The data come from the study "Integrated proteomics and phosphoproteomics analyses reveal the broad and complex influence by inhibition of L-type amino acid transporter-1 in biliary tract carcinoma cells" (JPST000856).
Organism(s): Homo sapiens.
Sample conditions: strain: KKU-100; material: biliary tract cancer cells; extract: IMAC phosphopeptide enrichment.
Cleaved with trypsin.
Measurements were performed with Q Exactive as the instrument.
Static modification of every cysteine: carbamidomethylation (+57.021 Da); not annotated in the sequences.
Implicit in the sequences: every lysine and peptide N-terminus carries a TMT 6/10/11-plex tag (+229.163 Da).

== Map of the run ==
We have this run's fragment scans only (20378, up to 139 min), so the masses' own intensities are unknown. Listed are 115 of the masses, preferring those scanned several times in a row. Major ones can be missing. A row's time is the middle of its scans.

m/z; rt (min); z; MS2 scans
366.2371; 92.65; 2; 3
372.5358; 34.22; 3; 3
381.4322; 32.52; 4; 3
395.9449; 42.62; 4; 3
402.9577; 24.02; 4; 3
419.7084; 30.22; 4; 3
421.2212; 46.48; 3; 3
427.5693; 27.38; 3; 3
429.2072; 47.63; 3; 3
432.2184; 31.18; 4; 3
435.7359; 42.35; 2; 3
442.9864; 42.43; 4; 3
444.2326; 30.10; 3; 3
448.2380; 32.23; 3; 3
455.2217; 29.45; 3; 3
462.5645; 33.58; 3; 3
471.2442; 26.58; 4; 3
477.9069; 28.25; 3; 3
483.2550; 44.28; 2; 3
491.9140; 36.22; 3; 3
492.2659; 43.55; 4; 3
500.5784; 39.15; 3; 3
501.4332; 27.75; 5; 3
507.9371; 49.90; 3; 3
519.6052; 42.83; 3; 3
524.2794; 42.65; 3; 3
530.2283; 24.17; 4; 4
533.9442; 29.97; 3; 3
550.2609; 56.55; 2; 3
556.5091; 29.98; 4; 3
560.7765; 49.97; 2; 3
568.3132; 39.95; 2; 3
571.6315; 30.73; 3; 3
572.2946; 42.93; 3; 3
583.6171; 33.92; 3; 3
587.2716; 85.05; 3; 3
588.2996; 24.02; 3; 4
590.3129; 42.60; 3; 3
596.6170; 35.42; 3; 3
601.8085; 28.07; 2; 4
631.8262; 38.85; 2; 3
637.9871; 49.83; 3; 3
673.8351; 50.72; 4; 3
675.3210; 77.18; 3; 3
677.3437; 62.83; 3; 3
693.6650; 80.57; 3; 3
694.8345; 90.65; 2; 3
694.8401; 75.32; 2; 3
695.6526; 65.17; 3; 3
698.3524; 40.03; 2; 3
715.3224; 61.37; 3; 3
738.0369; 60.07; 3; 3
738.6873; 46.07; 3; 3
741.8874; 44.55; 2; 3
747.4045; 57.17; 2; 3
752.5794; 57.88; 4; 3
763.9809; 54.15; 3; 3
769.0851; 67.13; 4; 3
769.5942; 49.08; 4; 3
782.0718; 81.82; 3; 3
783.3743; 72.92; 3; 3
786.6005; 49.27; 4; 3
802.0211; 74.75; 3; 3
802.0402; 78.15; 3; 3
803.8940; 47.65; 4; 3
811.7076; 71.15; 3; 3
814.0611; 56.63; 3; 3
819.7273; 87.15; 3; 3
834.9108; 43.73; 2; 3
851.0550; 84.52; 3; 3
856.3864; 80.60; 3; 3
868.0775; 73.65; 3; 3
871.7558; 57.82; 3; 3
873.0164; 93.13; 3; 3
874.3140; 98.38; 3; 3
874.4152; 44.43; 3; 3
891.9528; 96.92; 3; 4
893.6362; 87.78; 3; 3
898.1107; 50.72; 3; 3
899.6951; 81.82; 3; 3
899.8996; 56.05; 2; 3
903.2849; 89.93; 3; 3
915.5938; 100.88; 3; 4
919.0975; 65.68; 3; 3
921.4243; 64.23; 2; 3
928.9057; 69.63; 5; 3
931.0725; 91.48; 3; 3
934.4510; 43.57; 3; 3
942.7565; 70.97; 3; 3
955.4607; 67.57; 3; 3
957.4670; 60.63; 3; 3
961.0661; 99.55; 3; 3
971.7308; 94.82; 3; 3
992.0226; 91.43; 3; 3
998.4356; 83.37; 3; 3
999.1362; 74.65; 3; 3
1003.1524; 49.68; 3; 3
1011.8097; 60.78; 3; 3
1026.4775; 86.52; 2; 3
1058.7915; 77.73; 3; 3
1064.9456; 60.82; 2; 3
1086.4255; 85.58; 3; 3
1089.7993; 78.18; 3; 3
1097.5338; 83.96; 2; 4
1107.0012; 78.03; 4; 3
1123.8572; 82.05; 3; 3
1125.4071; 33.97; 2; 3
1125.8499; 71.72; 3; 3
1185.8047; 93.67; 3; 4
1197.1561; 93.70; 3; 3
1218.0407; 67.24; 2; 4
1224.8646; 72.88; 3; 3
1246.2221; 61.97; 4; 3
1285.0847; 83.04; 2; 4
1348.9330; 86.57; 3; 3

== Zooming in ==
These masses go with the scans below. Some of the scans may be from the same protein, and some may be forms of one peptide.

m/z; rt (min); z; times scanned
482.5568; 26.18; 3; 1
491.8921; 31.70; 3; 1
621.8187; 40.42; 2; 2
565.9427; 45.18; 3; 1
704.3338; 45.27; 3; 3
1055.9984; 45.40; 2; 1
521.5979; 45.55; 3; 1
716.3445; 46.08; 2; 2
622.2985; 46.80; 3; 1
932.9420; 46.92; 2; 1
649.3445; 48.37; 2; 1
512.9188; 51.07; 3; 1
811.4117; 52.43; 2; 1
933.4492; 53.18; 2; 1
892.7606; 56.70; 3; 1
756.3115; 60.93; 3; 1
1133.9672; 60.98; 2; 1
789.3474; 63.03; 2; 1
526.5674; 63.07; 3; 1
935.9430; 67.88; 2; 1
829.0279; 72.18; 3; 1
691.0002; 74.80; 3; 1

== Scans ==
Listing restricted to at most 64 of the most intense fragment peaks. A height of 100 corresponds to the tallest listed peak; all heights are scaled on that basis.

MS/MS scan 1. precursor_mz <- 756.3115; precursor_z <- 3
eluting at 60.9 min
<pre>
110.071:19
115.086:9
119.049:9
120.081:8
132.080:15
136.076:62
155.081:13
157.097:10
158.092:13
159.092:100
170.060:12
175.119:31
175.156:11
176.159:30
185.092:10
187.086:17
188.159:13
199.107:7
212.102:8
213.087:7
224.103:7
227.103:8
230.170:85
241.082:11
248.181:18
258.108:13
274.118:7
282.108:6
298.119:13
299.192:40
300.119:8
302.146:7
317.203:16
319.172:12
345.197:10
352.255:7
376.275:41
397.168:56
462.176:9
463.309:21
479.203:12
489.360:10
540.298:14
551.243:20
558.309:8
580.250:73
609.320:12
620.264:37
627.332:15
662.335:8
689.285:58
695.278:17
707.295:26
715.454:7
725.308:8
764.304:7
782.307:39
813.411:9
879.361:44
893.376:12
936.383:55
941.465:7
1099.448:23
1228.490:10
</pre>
Ions assigned: y1 +R (175.12), y3 +GS (319.17), y4 +C (479.20), y5 +T (580.25), y6 +D (695.28), y7 +S (782.31), y8 +P (879.36), y9 +G (936.38), y10 +Y (1099.45), y11 +E (1228.49), b1 +S(ph) (397.17), b3 +PG (551.24), b5 +SS (725.31), y1-NH3 (158.09), y3-NH3 (302.15), y4-NH3 (462.18), y7-H2O (764.30), b4-H3PO4 (540.30), b4-H2O (620.26), b5-H3PO4 (627.33), b5-H2O (707.30), b6-H3PO4 (813.41), b6-H2O (893.38), b7-H3PO4 (941.47), int(PG) (155.08), int(PS-CO) (157.10), int(PS) (185.09), int(QE) (258.11), int(SW) (274.12), int(PSD-H2O) (282.11), int(PSD) (300.12), imm(Y) (136.08), imm(W) (159.09), intact tag (230.17)
Putative peptide: S(ph)PGSSWQEYGPSDTCGSR
Certainty: 98%
Not ruled out: none found
Source protein: Protein PRRC2B (PRRC2B, Q5JSZ5)

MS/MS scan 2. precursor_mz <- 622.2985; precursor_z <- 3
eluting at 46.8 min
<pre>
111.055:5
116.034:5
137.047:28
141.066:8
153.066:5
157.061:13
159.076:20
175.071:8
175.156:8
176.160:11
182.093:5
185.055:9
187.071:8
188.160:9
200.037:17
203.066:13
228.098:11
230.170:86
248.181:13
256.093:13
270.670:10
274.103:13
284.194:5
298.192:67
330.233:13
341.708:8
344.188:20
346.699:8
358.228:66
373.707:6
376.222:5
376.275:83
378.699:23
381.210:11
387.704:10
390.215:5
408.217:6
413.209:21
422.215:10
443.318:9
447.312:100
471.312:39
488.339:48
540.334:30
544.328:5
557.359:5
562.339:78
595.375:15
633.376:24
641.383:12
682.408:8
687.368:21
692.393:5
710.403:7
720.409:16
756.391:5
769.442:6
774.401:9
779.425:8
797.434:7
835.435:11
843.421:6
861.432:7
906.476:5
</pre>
Ions assigned: y1 +K (376.28), y2 +A (447.31), y3 +D (562.34), y4 +A (633.38), y5 +S (720.41), y6 +D (835.44), y7 +A (906.48), b1 +Q (358.23), b2 +L (471.31), y3-H2O (544.33), b3-H3PO4 (540.33), b4-H3PO4 (687.37), b5-H3PO4 (774.40), b6-H3PO4 (861.43), a1 (330.23), a2 (443.32), int(SA-H2O) (141.07), int(SS-H2O) (157.06), int(SA) (159.08), int(SS) (175.07), int(DS-H2O) (185.06), int(AD) (187.07), int(DS) (203.07), int(SAD-H2O) (256.09), int(SAD) (274.10), intact tag (230.17)
Putative peptide: QLS(ph)M(ox)SSADSADAK
Certainty: 99%
Not ruled out: none found
Source protein: Protein PRRC2B (PRRC2B, Q5JSZ5)

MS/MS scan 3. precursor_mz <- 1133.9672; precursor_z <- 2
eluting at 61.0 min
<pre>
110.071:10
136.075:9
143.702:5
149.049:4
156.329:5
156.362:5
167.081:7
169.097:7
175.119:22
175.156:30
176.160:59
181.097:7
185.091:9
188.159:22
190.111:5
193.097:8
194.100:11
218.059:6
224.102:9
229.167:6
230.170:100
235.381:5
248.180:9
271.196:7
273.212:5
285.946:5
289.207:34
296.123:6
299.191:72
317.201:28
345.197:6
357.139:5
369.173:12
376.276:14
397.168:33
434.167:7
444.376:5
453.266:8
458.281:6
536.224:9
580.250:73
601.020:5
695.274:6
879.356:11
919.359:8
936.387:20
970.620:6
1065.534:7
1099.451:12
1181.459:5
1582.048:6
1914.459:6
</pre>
The same neutral mass as scan 1, in a different charge state and at about the same time. Recurring here: scan 1's b1, y1, y5, y6, y8, y9 and y10.
Ions assigned: y1 +R (175.12), y5 (580.25), y6 +D (695.27), y8 +PS (879.36), y9 +G (936.39), y10 +Y (1099.45), b1 +S(ph) (397.17), y9-NH3 (919.36), b3-H3PO4 (453.27), a1 (369.17), int(GPSD) (357.14), imm(Y) (136.08), intact tag (230.17)
Putative peptide: S(ph)PGSSWQEYGPSDTCGSR
Certainty: 90%
Not ruled out: none found
Source protein: Protein PRRC2B (PRRC2B, Q5JSZ5)

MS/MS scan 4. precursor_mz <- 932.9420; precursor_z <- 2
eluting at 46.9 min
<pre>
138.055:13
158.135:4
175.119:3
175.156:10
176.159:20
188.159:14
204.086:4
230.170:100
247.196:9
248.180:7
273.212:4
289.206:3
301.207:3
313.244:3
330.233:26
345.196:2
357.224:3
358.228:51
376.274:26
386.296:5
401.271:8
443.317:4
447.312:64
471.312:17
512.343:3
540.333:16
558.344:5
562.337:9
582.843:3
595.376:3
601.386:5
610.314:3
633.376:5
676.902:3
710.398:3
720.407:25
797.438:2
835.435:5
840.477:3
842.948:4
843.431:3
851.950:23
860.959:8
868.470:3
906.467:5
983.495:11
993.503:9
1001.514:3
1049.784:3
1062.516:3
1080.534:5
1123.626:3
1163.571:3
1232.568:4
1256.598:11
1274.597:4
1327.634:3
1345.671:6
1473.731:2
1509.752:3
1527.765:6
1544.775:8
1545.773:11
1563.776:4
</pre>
The same neutral mass as scan 2, at another charge and at about the same time. Recurring here: scan 2's b2, y1, y2, y3, y4, y5, y6 and y7.
Ions assigned: y1 +K (376.27), y2 +A (447.31), y3 +D (562.34), y4 +A (633.38), y5 +S (720.41), y6 +D (835.44), y7 +A (906.47), y8 +S (993.50), y9 +S (1080.53), b1 +Q (358.23), b2 +L (471.31), y9-H2O (1062.52), y10-CH4SO (1163.57), b3-H3PO4 (540.33), a1 (330.23), a2 (443.32), a3 (610.31), intact tag (230.17)
Putative peptide: QLS(ph)M(ox)SSADSADAK
Certainty: 70%
Not ruled out: QLSM(ox)S(ph)SADSADAK (25%)
The fragments leave the site open.
Source protein: Protein PRRC2B (PRRC2B, Q5JSZ5)

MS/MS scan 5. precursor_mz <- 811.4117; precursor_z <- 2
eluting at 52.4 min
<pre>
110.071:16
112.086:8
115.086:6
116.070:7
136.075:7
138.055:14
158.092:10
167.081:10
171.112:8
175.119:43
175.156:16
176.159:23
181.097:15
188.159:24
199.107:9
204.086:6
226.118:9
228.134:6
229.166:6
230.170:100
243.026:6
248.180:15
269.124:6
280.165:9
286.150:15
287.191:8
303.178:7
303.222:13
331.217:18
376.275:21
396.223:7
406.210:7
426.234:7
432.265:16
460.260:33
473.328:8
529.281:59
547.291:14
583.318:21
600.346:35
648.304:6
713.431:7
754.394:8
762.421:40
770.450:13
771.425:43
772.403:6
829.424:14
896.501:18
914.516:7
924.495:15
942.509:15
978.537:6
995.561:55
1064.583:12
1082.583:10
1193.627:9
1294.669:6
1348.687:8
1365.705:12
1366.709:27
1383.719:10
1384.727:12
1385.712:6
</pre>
Ions assigned: y1 +R (175.12), y2 +Q (303.18), y5 +PTV (600.35), y6 +L (713.43), y7 +G (770.45), y9 +PQ (995.56), b1 +T (331.22), b2 +E (460.26), y1-NH3 (158.09), y2-NH3 (286.15), y5-NH3 (583.32), y9-NH3 (978.54), y10-H3PO4 (1064.58), y11-H3PO4 (1193.63), b3-H3PO4 (529.28), b5-H3PO4 (754.39), b7-H3PO4 (924.50), a1 (303.22), a2 (432.27), p-H3PO4++ (762.42), int(GL) (171.11), int(PT-H2O) (181.10), int(PT) (199.11), int(PQ) (226.12), int(VQ) (228.13), int(PQGL) (396.22), int(PTVQ) (426.23), imm(R-NH3) (112.09), intact tag (230.17)
Putative peptide: TES(ph)PQGLPTVQR
Certainty: 99%
Not ruled out: none found
Source protein: Zinc finger protein 40 (HIVEP1, P15822)

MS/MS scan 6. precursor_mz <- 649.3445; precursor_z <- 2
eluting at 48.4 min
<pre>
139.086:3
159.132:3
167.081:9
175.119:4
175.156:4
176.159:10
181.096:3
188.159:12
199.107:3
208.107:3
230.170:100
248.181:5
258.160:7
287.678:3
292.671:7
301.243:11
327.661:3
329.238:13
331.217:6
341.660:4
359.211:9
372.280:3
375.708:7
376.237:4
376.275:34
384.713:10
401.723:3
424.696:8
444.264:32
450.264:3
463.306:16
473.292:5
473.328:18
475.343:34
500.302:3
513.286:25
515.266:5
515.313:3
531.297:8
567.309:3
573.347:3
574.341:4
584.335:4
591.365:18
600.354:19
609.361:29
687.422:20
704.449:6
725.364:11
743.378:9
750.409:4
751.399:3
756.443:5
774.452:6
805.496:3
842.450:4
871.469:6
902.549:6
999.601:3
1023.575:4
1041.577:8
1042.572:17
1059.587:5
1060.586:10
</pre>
Ions assigned: y1 +K (376.28), y2 +V (475.34), y4 +PD (687.42), b1 +V (329.24), b2 +D (444.26), y3-NH3 (573.35), y5-H3PO4 (756.44), y6-H3PO4 (871.47), b3-H3PO4 (513.29), b5-H3PO4 (725.36), a1 (301.24), p-H3PO4++ (600.35), intact tag (230.17)
Putative peptide: VDS(ph)PDVK
Certainty: 99%
Not ruled out: none found
Source protein: Hepatoma-derived growth factor-related protein 2 (HDGFL2, Q7Z4V5)

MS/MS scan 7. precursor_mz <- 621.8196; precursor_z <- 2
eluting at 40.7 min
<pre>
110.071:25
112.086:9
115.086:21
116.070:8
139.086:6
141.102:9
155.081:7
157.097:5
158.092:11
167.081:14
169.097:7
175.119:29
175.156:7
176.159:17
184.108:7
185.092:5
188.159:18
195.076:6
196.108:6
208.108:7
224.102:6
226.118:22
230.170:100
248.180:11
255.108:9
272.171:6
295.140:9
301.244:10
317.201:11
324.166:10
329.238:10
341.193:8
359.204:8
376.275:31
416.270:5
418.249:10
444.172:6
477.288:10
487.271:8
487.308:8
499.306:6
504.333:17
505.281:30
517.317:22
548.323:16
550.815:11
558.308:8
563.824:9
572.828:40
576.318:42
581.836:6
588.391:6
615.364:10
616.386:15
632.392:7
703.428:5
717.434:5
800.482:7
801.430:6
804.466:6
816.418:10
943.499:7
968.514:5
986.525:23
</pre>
Ions assigned: y1 +R (175.12), y3 +PS (359.20), b1 +V (329.24), b2 +S (416.27), b3 +T (517.32), b4 +V (616.39), b5 +T (717.43), y1-NH3 (158.09), y3-H2O (341.19), y8-H3PO4 (816.42), b3-H2O (499.31), a1 (301.24), a4 (588.39), p-H3PO4++ (572.83), imm(R-NH3) (112.09), intact tag (230.17)
Putative peptide: VSTVTS(ph)PSR
Certainty: 70%
Not ruled out: VSTVTSPS(ph)R (30%)
The fragments leave the site open.
Source protein: Protein ELYS (AHCTF1, Q8WYP5)

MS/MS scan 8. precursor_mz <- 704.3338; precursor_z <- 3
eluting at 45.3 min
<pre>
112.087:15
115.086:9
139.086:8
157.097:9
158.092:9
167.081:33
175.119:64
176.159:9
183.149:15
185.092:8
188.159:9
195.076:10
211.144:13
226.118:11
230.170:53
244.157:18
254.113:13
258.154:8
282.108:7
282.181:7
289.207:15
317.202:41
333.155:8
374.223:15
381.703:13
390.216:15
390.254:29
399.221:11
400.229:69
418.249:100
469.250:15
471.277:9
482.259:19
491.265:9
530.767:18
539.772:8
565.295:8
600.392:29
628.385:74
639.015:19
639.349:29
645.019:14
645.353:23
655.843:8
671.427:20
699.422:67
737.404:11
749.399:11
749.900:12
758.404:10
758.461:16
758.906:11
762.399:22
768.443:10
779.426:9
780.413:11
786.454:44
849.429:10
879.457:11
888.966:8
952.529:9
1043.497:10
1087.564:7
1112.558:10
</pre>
Ions assigned: y1 +R (175.12), y3 +PQ (400.23), b1 +S (317.20), b2 +T (418.25), b4 +PL (628.39), b5 +A (699.42), b6 +S (786.45), y1-NH3 (158.09), y4-H3PO4 (469.25), y7-H3PO4 (779.43), y7-H3PO4++ (390.22), y9-H3PO4++ (482.26), b6-H2O (768.44), b8-H3PO4 (952.53), a1 (289.21), a2 (390.25), a4 (600.39), a5 (671.43), a6 (758.46), int(SP-CO) (157.10), int(SP-H2O) (167.08), int(PL-CO) (183.15), int(SP) (185.09), int(PL) (211.14), int(PQ) (226.12), int(PLA) (282.18), imm(R-NH3) (112.09), intact tag (230.17)
Putative peptide: STPLASPS(ph)PSPGRS(ph)PQR
Certainty: 80%
Not ruled out: STPLASPS(ph)PS(ph)PGRSPQR (10%); STPLASPSPS(ph)PGRS(ph)PQR (5%)
The fragments leave the site open.
Source protein: Protein ELYS (AHCTF1, Q8WYP5)

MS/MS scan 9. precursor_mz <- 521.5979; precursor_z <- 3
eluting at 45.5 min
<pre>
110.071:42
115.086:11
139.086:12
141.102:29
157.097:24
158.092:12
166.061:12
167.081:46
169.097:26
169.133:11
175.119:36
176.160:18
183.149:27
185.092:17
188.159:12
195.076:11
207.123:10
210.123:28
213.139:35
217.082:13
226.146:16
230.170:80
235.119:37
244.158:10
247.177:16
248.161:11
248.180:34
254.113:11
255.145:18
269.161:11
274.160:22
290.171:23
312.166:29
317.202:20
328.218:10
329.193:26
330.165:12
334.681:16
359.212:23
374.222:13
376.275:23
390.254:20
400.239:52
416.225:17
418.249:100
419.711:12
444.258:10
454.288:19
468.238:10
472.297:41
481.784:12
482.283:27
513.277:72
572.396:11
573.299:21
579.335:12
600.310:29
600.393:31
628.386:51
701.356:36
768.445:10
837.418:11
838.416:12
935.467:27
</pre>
Ions assigned: y1 +R (175.12), y3 +PG (329.19), y4 +S (416.23), y5 +P (513.28), y6 +S (600.31), b1 +S (317.20), b2 +T (418.25), b4 +PL (628.39), y1-NH3 (158.09), y3-NH3 (312.17), y9-H3PO4 (837.42), b2-H2O (400.24), b6-H3PO4 (768.45), a2 (390.25), a4 (600.39), intact tag (230.17), y9-H3PO4 iso1 (838.42)
Putative peptide: STPLAS(ph)PSPSPGR
Certainty: 98%
Not ruled out: none found
Source protein: Protein ELYS (AHCTF1, Q8WYP5)

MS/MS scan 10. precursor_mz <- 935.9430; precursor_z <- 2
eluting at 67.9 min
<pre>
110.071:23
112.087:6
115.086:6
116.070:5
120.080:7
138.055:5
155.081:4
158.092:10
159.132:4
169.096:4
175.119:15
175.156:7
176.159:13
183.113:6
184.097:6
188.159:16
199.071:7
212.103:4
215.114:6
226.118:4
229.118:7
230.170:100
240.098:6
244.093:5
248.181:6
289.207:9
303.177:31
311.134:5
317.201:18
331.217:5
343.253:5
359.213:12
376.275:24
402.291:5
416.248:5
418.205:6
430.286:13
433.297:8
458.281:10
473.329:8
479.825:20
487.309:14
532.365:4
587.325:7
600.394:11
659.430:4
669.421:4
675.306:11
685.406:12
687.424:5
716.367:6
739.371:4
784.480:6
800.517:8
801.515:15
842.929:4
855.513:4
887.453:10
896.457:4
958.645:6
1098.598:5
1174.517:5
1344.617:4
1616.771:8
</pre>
Ions assigned: y1 +R (175.12), y3 +AG (303.18), y4 +D (418.21), y6 +QE (675.31), b1 +S (317.20), b2 +L (430.29), b3 +G (487.31), b4 +L (600.39), b5 +S (687.42), b6 +L (800.52), y1-NH3 (158.09), y2-NH3 (215.11), b5-H2O (669.42), b10-H3PO4 (1098.60), a1 (289.21), a2 (402.29), a5 (659.43), int(DAG) (244.09), imm(R-NH3) (112.09), intact tag (230.17)
Putative peptide: SLGLSLS(ph)GGDQEDAGR
Certainty: 95%
Not ruled out: none found
Source protein: N-acetyl-D-glucosamine kinase (NAGK, Q9UJ70)

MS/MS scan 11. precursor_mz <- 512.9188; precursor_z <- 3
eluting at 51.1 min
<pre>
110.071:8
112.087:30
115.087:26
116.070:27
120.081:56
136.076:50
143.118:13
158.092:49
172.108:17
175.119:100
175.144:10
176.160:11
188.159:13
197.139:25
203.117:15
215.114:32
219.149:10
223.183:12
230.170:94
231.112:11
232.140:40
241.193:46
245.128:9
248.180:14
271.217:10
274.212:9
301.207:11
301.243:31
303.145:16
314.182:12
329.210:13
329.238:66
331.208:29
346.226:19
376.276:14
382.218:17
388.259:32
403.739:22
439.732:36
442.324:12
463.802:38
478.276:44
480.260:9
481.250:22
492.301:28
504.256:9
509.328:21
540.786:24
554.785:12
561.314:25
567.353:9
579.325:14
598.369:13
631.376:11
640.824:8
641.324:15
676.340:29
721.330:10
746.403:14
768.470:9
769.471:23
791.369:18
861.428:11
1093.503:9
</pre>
Ions assigned: y1 +R (175.12), y2 +G (232.14), y3 +V (331.21), y4 +F (478.28), b1 +V (329.24), b2 +Y (492.30), b4++ +RD (382.22), b5++ +D (439.73), y1-NH3 (158.09), y2-NH3 (215.11), y3-NH3 (314.18), y5-H3PO4 (561.31), y6-H3PO4 (676.34), y7-H3PO4 (791.37), b3-NH3 (631.38), b4-NH3 (746.40), b5-NH3 (861.43), b6-H3PO4++ (481.25), b7-H3PO4++ (554.79), a1 (301.24), p-H3PO4+++ (480.26), imm(R-NH3) (112.09), imm(F) (120.08), imm(Y) (136.08), intact tag (230.17)
Putative peptide: VYRDDT(ph)FVGR
Certainty: 99%
Not ruled out: none found
Source protein: NHS-like protein 3 (NHSL3, Q9P206)

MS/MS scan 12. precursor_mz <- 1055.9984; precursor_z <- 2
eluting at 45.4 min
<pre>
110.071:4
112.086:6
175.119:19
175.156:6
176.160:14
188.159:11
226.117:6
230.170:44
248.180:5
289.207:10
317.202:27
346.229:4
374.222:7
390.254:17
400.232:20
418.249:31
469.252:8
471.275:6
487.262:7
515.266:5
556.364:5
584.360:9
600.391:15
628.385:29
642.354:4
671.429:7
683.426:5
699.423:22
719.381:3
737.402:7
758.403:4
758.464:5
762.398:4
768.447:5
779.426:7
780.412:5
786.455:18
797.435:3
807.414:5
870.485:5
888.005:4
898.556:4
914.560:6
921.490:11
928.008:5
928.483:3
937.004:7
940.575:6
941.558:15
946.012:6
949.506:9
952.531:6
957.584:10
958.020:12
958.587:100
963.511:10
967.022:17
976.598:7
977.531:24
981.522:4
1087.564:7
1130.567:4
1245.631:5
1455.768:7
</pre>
Relative to scan 9, this peptide measures about 548.21 Da heavier. The peaks in common include scan 9's b1, b2, b4 and y1.
Ions assigned: y1 +R (175.12), y3 +PQ (400.23), y4 +S (487.26), y7 +PGR (797.44), b1 +S (317.20), b2 +T (418.25), b4 +PL (628.39), b5 +A (699.42), b6 +S (786.46), y4-H2O (469.25), y7-H2O (779.43), y7-NH3 (780.41), y9-H3PO4 (963.51), b6-H2O (768.45), b8-H3PO4 (952.53), a1 (289.21), a2 (390.25), a4 (600.39), a5 (671.43), a6 (758.46), imm(R-NH3) (112.09), intact tag (230.17)
Putative peptide: STPLASPS(ph)PS(ph)PGRSPQR
Certainty: 95%
Not ruled out: none found
Source protein: Protein ELYS (AHCTF1, Q8WYP5)

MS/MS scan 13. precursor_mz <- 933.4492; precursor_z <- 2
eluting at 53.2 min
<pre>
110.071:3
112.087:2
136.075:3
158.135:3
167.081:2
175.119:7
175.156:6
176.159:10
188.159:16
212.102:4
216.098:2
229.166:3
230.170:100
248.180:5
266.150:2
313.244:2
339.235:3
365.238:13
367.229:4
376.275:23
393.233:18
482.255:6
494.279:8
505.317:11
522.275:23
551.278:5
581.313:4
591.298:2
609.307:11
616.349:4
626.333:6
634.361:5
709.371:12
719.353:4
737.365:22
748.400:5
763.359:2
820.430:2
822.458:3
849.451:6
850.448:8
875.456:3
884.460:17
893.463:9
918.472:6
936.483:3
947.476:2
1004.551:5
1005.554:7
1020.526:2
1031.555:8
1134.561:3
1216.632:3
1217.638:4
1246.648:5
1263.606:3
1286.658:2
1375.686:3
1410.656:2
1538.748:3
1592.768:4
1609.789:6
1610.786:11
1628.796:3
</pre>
Ions assigned: y1 +K (376.28), y2 +E (505.32), y3 +E (634.36), y4 +N (748.40), y5 +T (849.45), b1 +Y (393.23), b2 +E (522.28), b3 +S (609.31), b4 +Q (737.37), b5 +L (850.45), y3-H2O (616.35), y6-H3PO4 (918.47), y7-H3PO4 (1031.56), y9-H3PO4 (1246.65), y10-H3PO4 (1375.69), b3-H2O (591.30), b4-H2O (719.35), b7-H3PO4 (1020.53), b8-H3PO4 (1134.56), b9-H3PO4 (1263.61), a1 (365.24), a2 (494.28), a3 (581.31), a4 (709.37), a5 (822.46), p-H3PO4++ (884.46), int(SQ) (216.10), imm(Y) (136.08), intact tag (230.17)
Putative peptide: YESQLS(ph)TNEEK
Certainty: 95%
Not ruled out: none found
Source protein: Zinc transporter ZIP6 (SLC39A6, Q13433)

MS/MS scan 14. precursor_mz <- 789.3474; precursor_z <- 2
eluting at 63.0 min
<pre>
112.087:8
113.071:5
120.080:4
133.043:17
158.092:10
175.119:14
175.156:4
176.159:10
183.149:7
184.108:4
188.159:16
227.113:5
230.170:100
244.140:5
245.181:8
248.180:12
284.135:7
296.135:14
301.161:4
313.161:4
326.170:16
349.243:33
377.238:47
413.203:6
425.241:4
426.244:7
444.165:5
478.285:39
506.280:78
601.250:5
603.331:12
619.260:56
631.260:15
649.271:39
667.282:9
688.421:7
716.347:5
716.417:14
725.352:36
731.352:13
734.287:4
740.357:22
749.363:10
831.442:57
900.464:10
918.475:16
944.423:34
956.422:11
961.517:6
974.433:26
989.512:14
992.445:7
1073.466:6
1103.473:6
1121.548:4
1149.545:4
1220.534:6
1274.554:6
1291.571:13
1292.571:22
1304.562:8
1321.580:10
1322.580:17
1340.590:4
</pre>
Ions assigned: y1 +R (175.12), b1 +F (377.24), b2 +E (506.28), b3 +P (603.33), b4 +L (716.42), b5 +D (831.44), b6 +S (918.48), b7 +A (989.51), b8 +C (1149.55), y1-NH3 (158.09), y2-H3PO4 (244.14), y6-H3PO4 (649.27), y9-H3PO4 (974.43), y10-H3PO4 (1103.47), b6-H2O (900.46), a1 (349.24), a2 (478.29), a4 (688.42), a7 (961.52), a8 (1121.55), p-H3PO4++ (740.36), int(PLD) (326.17), int(PLDS) (413.20), imm(R-NH3) (112.09), imm(F) (120.08), imm(C(cam)) (133.04), intact tag (230.17)
Putative peptide: FEPLDSACSS(ph)R
Certainty: 90%
Not ruled out: FEPLDSACS(ph)SR (10%)
The fragments leave the site open.
Source protein: BLOC-2 complex member HPS5 (HPS5, Q9UPZ3)

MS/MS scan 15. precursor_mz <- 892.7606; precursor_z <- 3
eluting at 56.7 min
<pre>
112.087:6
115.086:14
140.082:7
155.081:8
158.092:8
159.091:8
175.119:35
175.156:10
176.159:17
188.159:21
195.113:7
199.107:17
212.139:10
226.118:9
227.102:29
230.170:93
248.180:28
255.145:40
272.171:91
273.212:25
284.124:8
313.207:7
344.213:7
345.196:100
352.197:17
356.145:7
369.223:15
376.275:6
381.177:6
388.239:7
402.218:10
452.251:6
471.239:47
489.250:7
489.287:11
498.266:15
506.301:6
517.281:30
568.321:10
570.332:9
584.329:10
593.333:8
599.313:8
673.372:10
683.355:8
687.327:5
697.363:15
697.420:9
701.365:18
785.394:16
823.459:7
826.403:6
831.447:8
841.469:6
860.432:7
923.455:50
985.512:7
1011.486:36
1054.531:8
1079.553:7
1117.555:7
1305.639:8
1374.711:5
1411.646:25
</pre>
Ions assigned: y1 +R (175.12), y2 +P (272.17), y4 +PE (498.27), y5 +T (599.31), y6 +W (785.39), y8 +PE (1011.49), y12 (1411.65), y16++ (1054.53), b1 +N(deam) (345.20), b2 +G (402.22), y1-NH3 (158.09), y2-NH3 (255.15), y18-H3PO4++ (1117.56), b3-H3PO4 (471.24), b7-H3PO4++ (584.33), int(TP) (199.11), int(QP) (226.12), int(EP) (227.10), int(EPE) (356.15), int(PNKQ) (697.42), imm(R-NH3) (112.09), imm(W) (159.09), intact tag (230.17)
Putative peptide: N(deam)GS(ph)PNKQPSSEPEWTPEPR
Certainty: 90%
Not ruled out: none found
Source protein: Protein PRRC2B (PRRC2B, Q5JSZ5)

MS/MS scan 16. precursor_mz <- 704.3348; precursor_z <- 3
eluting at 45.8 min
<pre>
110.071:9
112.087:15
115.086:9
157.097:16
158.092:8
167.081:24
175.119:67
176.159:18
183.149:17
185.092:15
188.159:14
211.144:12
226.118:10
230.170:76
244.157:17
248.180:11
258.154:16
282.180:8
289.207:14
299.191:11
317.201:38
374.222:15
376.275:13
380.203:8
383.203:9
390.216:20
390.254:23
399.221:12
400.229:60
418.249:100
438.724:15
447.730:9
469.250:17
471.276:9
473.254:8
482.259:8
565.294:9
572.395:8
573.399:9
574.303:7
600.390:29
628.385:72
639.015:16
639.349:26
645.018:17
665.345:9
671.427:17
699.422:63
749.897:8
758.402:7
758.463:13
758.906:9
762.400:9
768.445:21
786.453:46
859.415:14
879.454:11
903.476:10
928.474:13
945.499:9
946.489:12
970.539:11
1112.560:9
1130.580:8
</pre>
The same neutral mass as scan 12, in a different charge state and at about the same time. A modification may sit on another residue here, which would move the fragments between the two sites. Shared peaks include scan 12's b1, b2, b4, b5, b6, y1 and y3.
Ions assigned: y1 +R (175.12), y3 +PQ (400.23), b1 +S (317.20), b2 +T (418.25), b4 +PL (628.39), b5 +A (699.42), b6 +S (786.45), b8 +PS (970.54), y1-NH3 (158.09), y3-NH3 (383.20), y4-H3PO4 (469.25), y7-H3PO4++ (390.22), b6-H2O (768.45), a1 (289.21), a2 (390.25), a4 (600.39), a5 (671.43), a6 (758.46), int(SP-CO) (157.10), int(SP-H2O) (167.08), int(PL-CO) (183.15), int(SP) (185.09), int(PL) (211.14), int(PQ) (226.12), int(PLA) (282.18), imm(R-NH3) (112.09), intact tag (230.17)
Putative peptide: STPLASPSPS(ph)PGRS(ph)PQR
Certainty: 50%
Not ruled out: STPLASPS(ph)PSPGRS(ph)PQR (40%); STPLAS(ph)PSPSPGRS(ph)PQR (5%)
The fragments leave the site open.
Source protein: Protein ELYS (AHCTF1, Q8WYP5)

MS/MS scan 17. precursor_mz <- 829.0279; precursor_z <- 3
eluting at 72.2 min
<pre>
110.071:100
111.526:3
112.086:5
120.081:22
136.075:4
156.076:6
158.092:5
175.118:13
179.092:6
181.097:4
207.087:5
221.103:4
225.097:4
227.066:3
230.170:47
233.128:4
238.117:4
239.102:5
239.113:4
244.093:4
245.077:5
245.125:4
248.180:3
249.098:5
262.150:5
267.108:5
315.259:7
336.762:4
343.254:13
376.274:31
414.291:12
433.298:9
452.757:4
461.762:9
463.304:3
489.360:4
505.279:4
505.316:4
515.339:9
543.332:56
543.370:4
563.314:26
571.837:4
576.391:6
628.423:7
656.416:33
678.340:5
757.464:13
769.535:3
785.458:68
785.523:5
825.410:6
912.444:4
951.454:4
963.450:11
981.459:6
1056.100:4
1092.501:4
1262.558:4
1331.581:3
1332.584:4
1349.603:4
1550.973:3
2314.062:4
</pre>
Ions assigned: y1 +R (175.12), y2 +S (262.15), y5 +STL (563.31), y6 +D (678.34), y7 +F (825.41), y8 +S (912.44), b1 +L (343.25), b2 +A (414.29), b3 +E (543.33), b4 +I (656.42), b5 +E (785.46), b6++ +H (461.76), b7++ +S (505.28), y1-NH3 (158.09), y2-NH3 (245.13), y9-H3PO4 (981.46), b6-H2O++ (452.76), a1 (315.26), a3 (515.34), a4 (628.42), a5 (757.46), int(HS-H2O) (207.09), int(HS) (225.10), int(EH-CO) (239.11), int(EH-H2O) (249.10), int(EH) (267.11), imm(H) (110.07), imm(R-NH3) (112.09), imm(F) (120.08), intact tag (230.17)
Putative peptide: LAEIEHSS(ph)TES(ph)SFDSTLSR
Certainty: 45%
Not ruled out: LAEIEHSST(ph)ES(ph)SFDSTLSR (35%); LAEIEHS(ph)STES(ph)SFDSTLSR (5%)
The fragments leave the site open.
Source protein: Zinc finger protein 40 (HIVEP1, P15822)

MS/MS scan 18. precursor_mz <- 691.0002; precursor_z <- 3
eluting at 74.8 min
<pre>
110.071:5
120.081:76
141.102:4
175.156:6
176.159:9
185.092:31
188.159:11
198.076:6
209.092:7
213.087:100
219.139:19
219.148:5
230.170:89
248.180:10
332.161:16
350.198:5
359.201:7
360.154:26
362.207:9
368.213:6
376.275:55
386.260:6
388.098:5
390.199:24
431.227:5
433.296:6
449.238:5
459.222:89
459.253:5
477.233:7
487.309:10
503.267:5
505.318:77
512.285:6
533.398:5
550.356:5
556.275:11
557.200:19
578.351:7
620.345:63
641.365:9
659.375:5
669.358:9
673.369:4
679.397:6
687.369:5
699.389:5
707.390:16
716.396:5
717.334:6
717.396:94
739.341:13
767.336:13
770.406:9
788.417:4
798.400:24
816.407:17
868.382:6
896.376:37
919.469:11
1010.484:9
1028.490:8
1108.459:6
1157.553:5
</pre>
Ions assigned: y1 +K (376.28), y2 +E (505.32), y3 +D (620.35), y4 +P (717.40), y4++ (359.20), b1 +C (390.20), b2 +S(ph) (557.20), b4 +PL (767.34), b5 +E (896.38), b7 +PD (1108.46), y2-H2O (487.31), y4-H2O (699.39), y4-H2O++ (350.20), b2-H3PO4 (459.22), b3-H3PO4 (556.28), b4-H3PO4 (669.36), b5-H3PO4 (798.40), b7-H3PO4 (1010.48), b8-H3PO4 (1157.55), a1 (362.21), a4 (739.34), a5 (868.38), int(PD-CO) (185.09), int(PD) (213.09), int(PDF) (360.15), imm(F) (120.08), intact tag (230.17)
Putative peptide: CS(ph)PLEPDFVPDEK
Certainty: 99%
Not ruled out: none found
Source protein: Protein PRRC2B (PRRC2B, Q5JSZ5)

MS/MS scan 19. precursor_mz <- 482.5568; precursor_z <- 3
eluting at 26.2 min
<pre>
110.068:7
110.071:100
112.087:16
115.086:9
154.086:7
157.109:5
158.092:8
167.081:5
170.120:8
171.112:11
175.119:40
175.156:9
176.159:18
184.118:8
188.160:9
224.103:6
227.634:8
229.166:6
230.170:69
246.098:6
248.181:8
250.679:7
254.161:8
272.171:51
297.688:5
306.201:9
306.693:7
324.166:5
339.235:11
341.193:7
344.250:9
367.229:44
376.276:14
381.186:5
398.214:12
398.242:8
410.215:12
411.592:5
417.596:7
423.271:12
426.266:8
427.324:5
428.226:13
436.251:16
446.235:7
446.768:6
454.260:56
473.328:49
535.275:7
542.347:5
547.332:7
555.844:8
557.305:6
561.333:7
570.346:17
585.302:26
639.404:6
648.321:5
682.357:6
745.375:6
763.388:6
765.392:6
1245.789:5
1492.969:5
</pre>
Ions assigned: y1 +R (175.12), y2 +P (272.17), b1 +H (367.23), b1++ (184.12), b2 +S (454.26), b2++ (227.63), b3 +M (585.30), b4 +P (682.36), y1-H2O (157.11), y1-NH3 (158.09), y2-H2O (254.16), y3-H3PO4 (341.19), y4-H3PO4 (428.23), y7-H3PO4 (763.39), b2-H2O (436.25), b5-H2O (765.39), a1 (339.24), a2 (426.27), a3 (557.31), imm(H) (110.07), imm(R-NH3) (112.09), intact tag (230.17)
Putative peptide: HSMPTHSS(ph)PR
Certainty: 95%
Not ruled out: none found
Source protein: CLIP-associating protein 2 (CLASP2, O75122)

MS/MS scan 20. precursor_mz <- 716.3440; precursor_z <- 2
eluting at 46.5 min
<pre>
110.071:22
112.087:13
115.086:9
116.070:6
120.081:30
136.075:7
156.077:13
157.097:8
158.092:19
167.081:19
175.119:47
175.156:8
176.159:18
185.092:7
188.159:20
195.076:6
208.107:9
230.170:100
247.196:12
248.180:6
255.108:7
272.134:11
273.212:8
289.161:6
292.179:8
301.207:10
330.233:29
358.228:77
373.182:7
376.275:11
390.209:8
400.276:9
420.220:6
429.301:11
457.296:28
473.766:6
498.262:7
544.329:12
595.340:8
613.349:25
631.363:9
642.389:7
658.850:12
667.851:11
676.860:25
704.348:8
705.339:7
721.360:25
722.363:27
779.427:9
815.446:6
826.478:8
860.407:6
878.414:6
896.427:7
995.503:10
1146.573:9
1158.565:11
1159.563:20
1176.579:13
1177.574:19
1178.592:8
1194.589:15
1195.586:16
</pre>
Ions assigned: y1 +R (175.12), y2 +N (289.16), y3 +T (390.21), y6 +PSF (721.36), b1 +Q (358.23), b2 +V (457.30), b3 +S (544.33), y1-NH3 (158.09), y2-NH3 (272.13), y3-NH3 (373.18), b4-H3PO4 (613.35), a1 (330.23), a2 (429.30), imm(R-NH3) (112.09), imm(F) (120.08), intact tag (230.17)
Putative peptide: QVSS(ph)PSFTNR
Certainty: 95%
Not ruled out: none found
Source protein: Leucine zipper protein 1 (LUZP1, Q86V48)

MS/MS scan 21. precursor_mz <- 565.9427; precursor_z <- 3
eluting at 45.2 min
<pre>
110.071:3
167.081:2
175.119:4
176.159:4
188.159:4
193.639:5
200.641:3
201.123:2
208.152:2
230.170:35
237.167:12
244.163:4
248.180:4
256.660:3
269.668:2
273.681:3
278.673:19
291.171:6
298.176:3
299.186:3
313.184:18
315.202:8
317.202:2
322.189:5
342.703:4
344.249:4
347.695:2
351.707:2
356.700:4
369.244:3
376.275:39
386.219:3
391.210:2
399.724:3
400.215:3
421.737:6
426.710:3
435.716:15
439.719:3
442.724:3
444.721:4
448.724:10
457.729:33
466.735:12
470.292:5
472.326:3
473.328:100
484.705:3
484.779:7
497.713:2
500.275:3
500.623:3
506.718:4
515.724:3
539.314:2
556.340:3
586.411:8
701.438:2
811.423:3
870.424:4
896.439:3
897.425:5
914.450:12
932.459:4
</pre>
Ions assigned: y1 +K (376.28), y2 +P (473.33), y2++ (237.17), y3 +I (586.41), y4 +D (701.44), b1++ +R (193.64), b2++ +T (244.16), b2-NH3 (470.29), b3-H3PO4 (556.34), b3-H3PO4++ (278.67), b4-H3PO4++ (322.19), b7-H3PO4++ (506.72), intact tag (230.17)
Putative peptide: RTS(ph)SSS(ph)DIPK
Certainty: 55%
Not ruled out: RTS(ph)SS(ph)SDIPK (30%)
The fragments leave the site open.
Source protein: Zinc finger protein 40 (HIVEP1, P15822)

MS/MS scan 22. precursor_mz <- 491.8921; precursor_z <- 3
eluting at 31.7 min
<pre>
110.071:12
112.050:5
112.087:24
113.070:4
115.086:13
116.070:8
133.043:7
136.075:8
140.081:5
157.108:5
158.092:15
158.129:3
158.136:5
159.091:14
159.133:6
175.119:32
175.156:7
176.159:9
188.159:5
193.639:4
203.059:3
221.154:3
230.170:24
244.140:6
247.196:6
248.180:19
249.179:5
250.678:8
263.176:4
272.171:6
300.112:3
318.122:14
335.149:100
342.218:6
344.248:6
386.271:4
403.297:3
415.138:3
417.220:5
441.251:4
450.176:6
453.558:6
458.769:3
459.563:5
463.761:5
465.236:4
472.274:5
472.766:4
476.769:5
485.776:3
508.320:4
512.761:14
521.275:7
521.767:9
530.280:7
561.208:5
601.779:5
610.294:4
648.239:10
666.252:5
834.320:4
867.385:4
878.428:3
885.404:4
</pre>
Ions assigned: y1 +R (175.12), y2 +C (335.15), y3 +D (450.18), b1 +R (386.27), b1++ (193.64), y1-H2O (157.11), y1-NH3 (158.09), y2-NH3 (318.12), y4-H2O (561.21), y5-H3PO4 (648.24), y6-H3PO4 (834.32), b2-NH3++ (263.18), b4-NH3 (878.43), b5-H3PO4++ (463.76), b6-H3PO4++ (521.28), imm(R-NH3) (112.09), imm(C(cam)) (133.04), imm(W) (159.09), intact tag (230.17)
Putative peptide: RRWS(ph)EDCR
Certainty: 99%
Not ruled out: none found
Source protein: ETS domain-containing transcription factor ERF (ERF, P50548)

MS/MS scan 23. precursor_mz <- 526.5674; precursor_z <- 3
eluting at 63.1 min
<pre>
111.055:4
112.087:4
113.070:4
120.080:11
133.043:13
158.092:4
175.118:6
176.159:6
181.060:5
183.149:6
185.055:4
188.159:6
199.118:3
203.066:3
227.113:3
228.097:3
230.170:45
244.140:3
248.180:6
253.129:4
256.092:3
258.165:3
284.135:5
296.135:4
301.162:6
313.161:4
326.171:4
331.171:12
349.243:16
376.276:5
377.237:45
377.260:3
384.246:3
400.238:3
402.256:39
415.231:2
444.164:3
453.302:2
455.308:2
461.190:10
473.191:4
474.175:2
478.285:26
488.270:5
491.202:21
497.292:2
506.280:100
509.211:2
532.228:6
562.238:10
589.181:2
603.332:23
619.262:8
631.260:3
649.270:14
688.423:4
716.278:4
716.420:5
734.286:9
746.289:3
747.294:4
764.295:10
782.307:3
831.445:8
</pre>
Same neutral mass as scan 14, in a different charge state and at about the same time. Shared peaks include that scan's b1, b2, b3, b4, b5 and y1.
Ions assigned: y1 +R (175.12), y4 +CSS(ph) (589.18), b1 +F (377.24), b2 +E (506.28), b3 +P (603.33), b4 +L (716.42), b5 +D (831.45), y1-NH3 (158.09), y2-H3PO4 (244.14), y3-H3PO4 (331.17), y4-H3PO4 (491.20), y5-H3PO4 (562.24), y6-H3PO4 (649.27), y7-H3PO4 (764.30), b2-H2O (488.27), a1 (349.24), a2 (478.29), a4 (688.42), int(DS-H2O) (185.06), int(DS) (203.07), int(PLD) (326.17), imm(R-NH3) (112.09), imm(F) (120.08), imm(C(cam)) (133.04), intact tag (230.17)
Putative peptide: FEPLDSACSS(ph)R
Certainty: 85%
Not ruled out: FEPLDSACS(ph)SR (15%)
The fragments leave the site open.
Source protein: BLOC-2 complex member HPS5 (HPS5, Q9UPZ3)

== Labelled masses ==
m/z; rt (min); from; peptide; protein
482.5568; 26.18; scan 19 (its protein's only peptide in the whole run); HSMPTHSS(ph)PR; CLASP2 (rests on one peptide)
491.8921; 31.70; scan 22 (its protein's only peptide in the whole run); RRWS(ph)EDCR; ERF (rests on one peptide)
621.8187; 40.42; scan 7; VSTVTS(ph)PSR (site uncertain); AHCTF1
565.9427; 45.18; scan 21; RTS(ph)SSS(ph)DIPK (site uncertain); HIVEP1
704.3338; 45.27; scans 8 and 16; STPLASPS(ph)PSPGRS(ph)PQR (site uncertain); AHCTF1
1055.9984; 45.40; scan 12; STPLASPS(ph)PS(ph)PGRSPQR; AHCTF1
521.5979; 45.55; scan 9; STPLAS(ph)PSPSPGR; AHCTF1
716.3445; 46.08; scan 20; QVSS(ph)PSFTNR; LUZP1
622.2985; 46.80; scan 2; QLS(ph)M(ox)SSADSADAK; PRRC2B
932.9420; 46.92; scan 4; QLS(ph)M(ox)SSADSADAK (site uncertain); PRRC2B
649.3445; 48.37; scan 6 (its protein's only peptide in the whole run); VDS(ph)PDVK; HDGFL2 (rests on one peptide)
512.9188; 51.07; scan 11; VYRDDT(ph)FVGR; NHSL3
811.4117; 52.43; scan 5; TES(ph)PQGLPTVQR; HIVEP1
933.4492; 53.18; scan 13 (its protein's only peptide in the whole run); YESQLS(ph)TNEEK; SLC39A6 (rests on one peptide)
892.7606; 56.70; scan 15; N(deam)GS(ph)PNKQPSSEPEWTPEPR; PRRC2B
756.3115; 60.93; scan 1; S(ph)PGSSWQEYGPSDTCGSR; PRRC2B
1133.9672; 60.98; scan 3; S(ph)PGSSWQEYGPSDTCGSR; PRRC2B
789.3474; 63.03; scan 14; FEPLDSACSS(ph)R (site uncertain); HPS5
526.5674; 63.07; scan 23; FEPLDSACSS(ph)R (site uncertain); HPS5
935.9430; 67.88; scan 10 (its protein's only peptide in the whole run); SLGLSLS(ph)GGDQEDAGR; NAGK (rests on one peptide)
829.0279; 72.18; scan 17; LAEIEHSS(ph)TES(ph)SFDSTLSR (site uncertain); HIVEP1
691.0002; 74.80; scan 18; CS(ph)PLEPDFVPDEK; PRRC2B

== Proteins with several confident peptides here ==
- Scans 1, 2, 3, 4, 15 and 18: 4 peptides of Protein PRRC2B (PRRC2B, Q5JSZ5). These scans cover residues 414-426, 852-864, 905-923 and 1231-1248 of its 2229 residues.
- Scans 5, 17 and 21: 3 peptides of Zinc finger protein 40 (HIVEP1, P15822). These scans cover residues 802-811, 1286-1304 and 2597-2608 of its 2718 residues.
- Scans 7, 8, 9, 12 and 16: 3 peptides of Protein ELYS (AHCTF1, Q8WYP5). These scans cover residues 1209-1225 and 1893-1901 of its 2266 residues.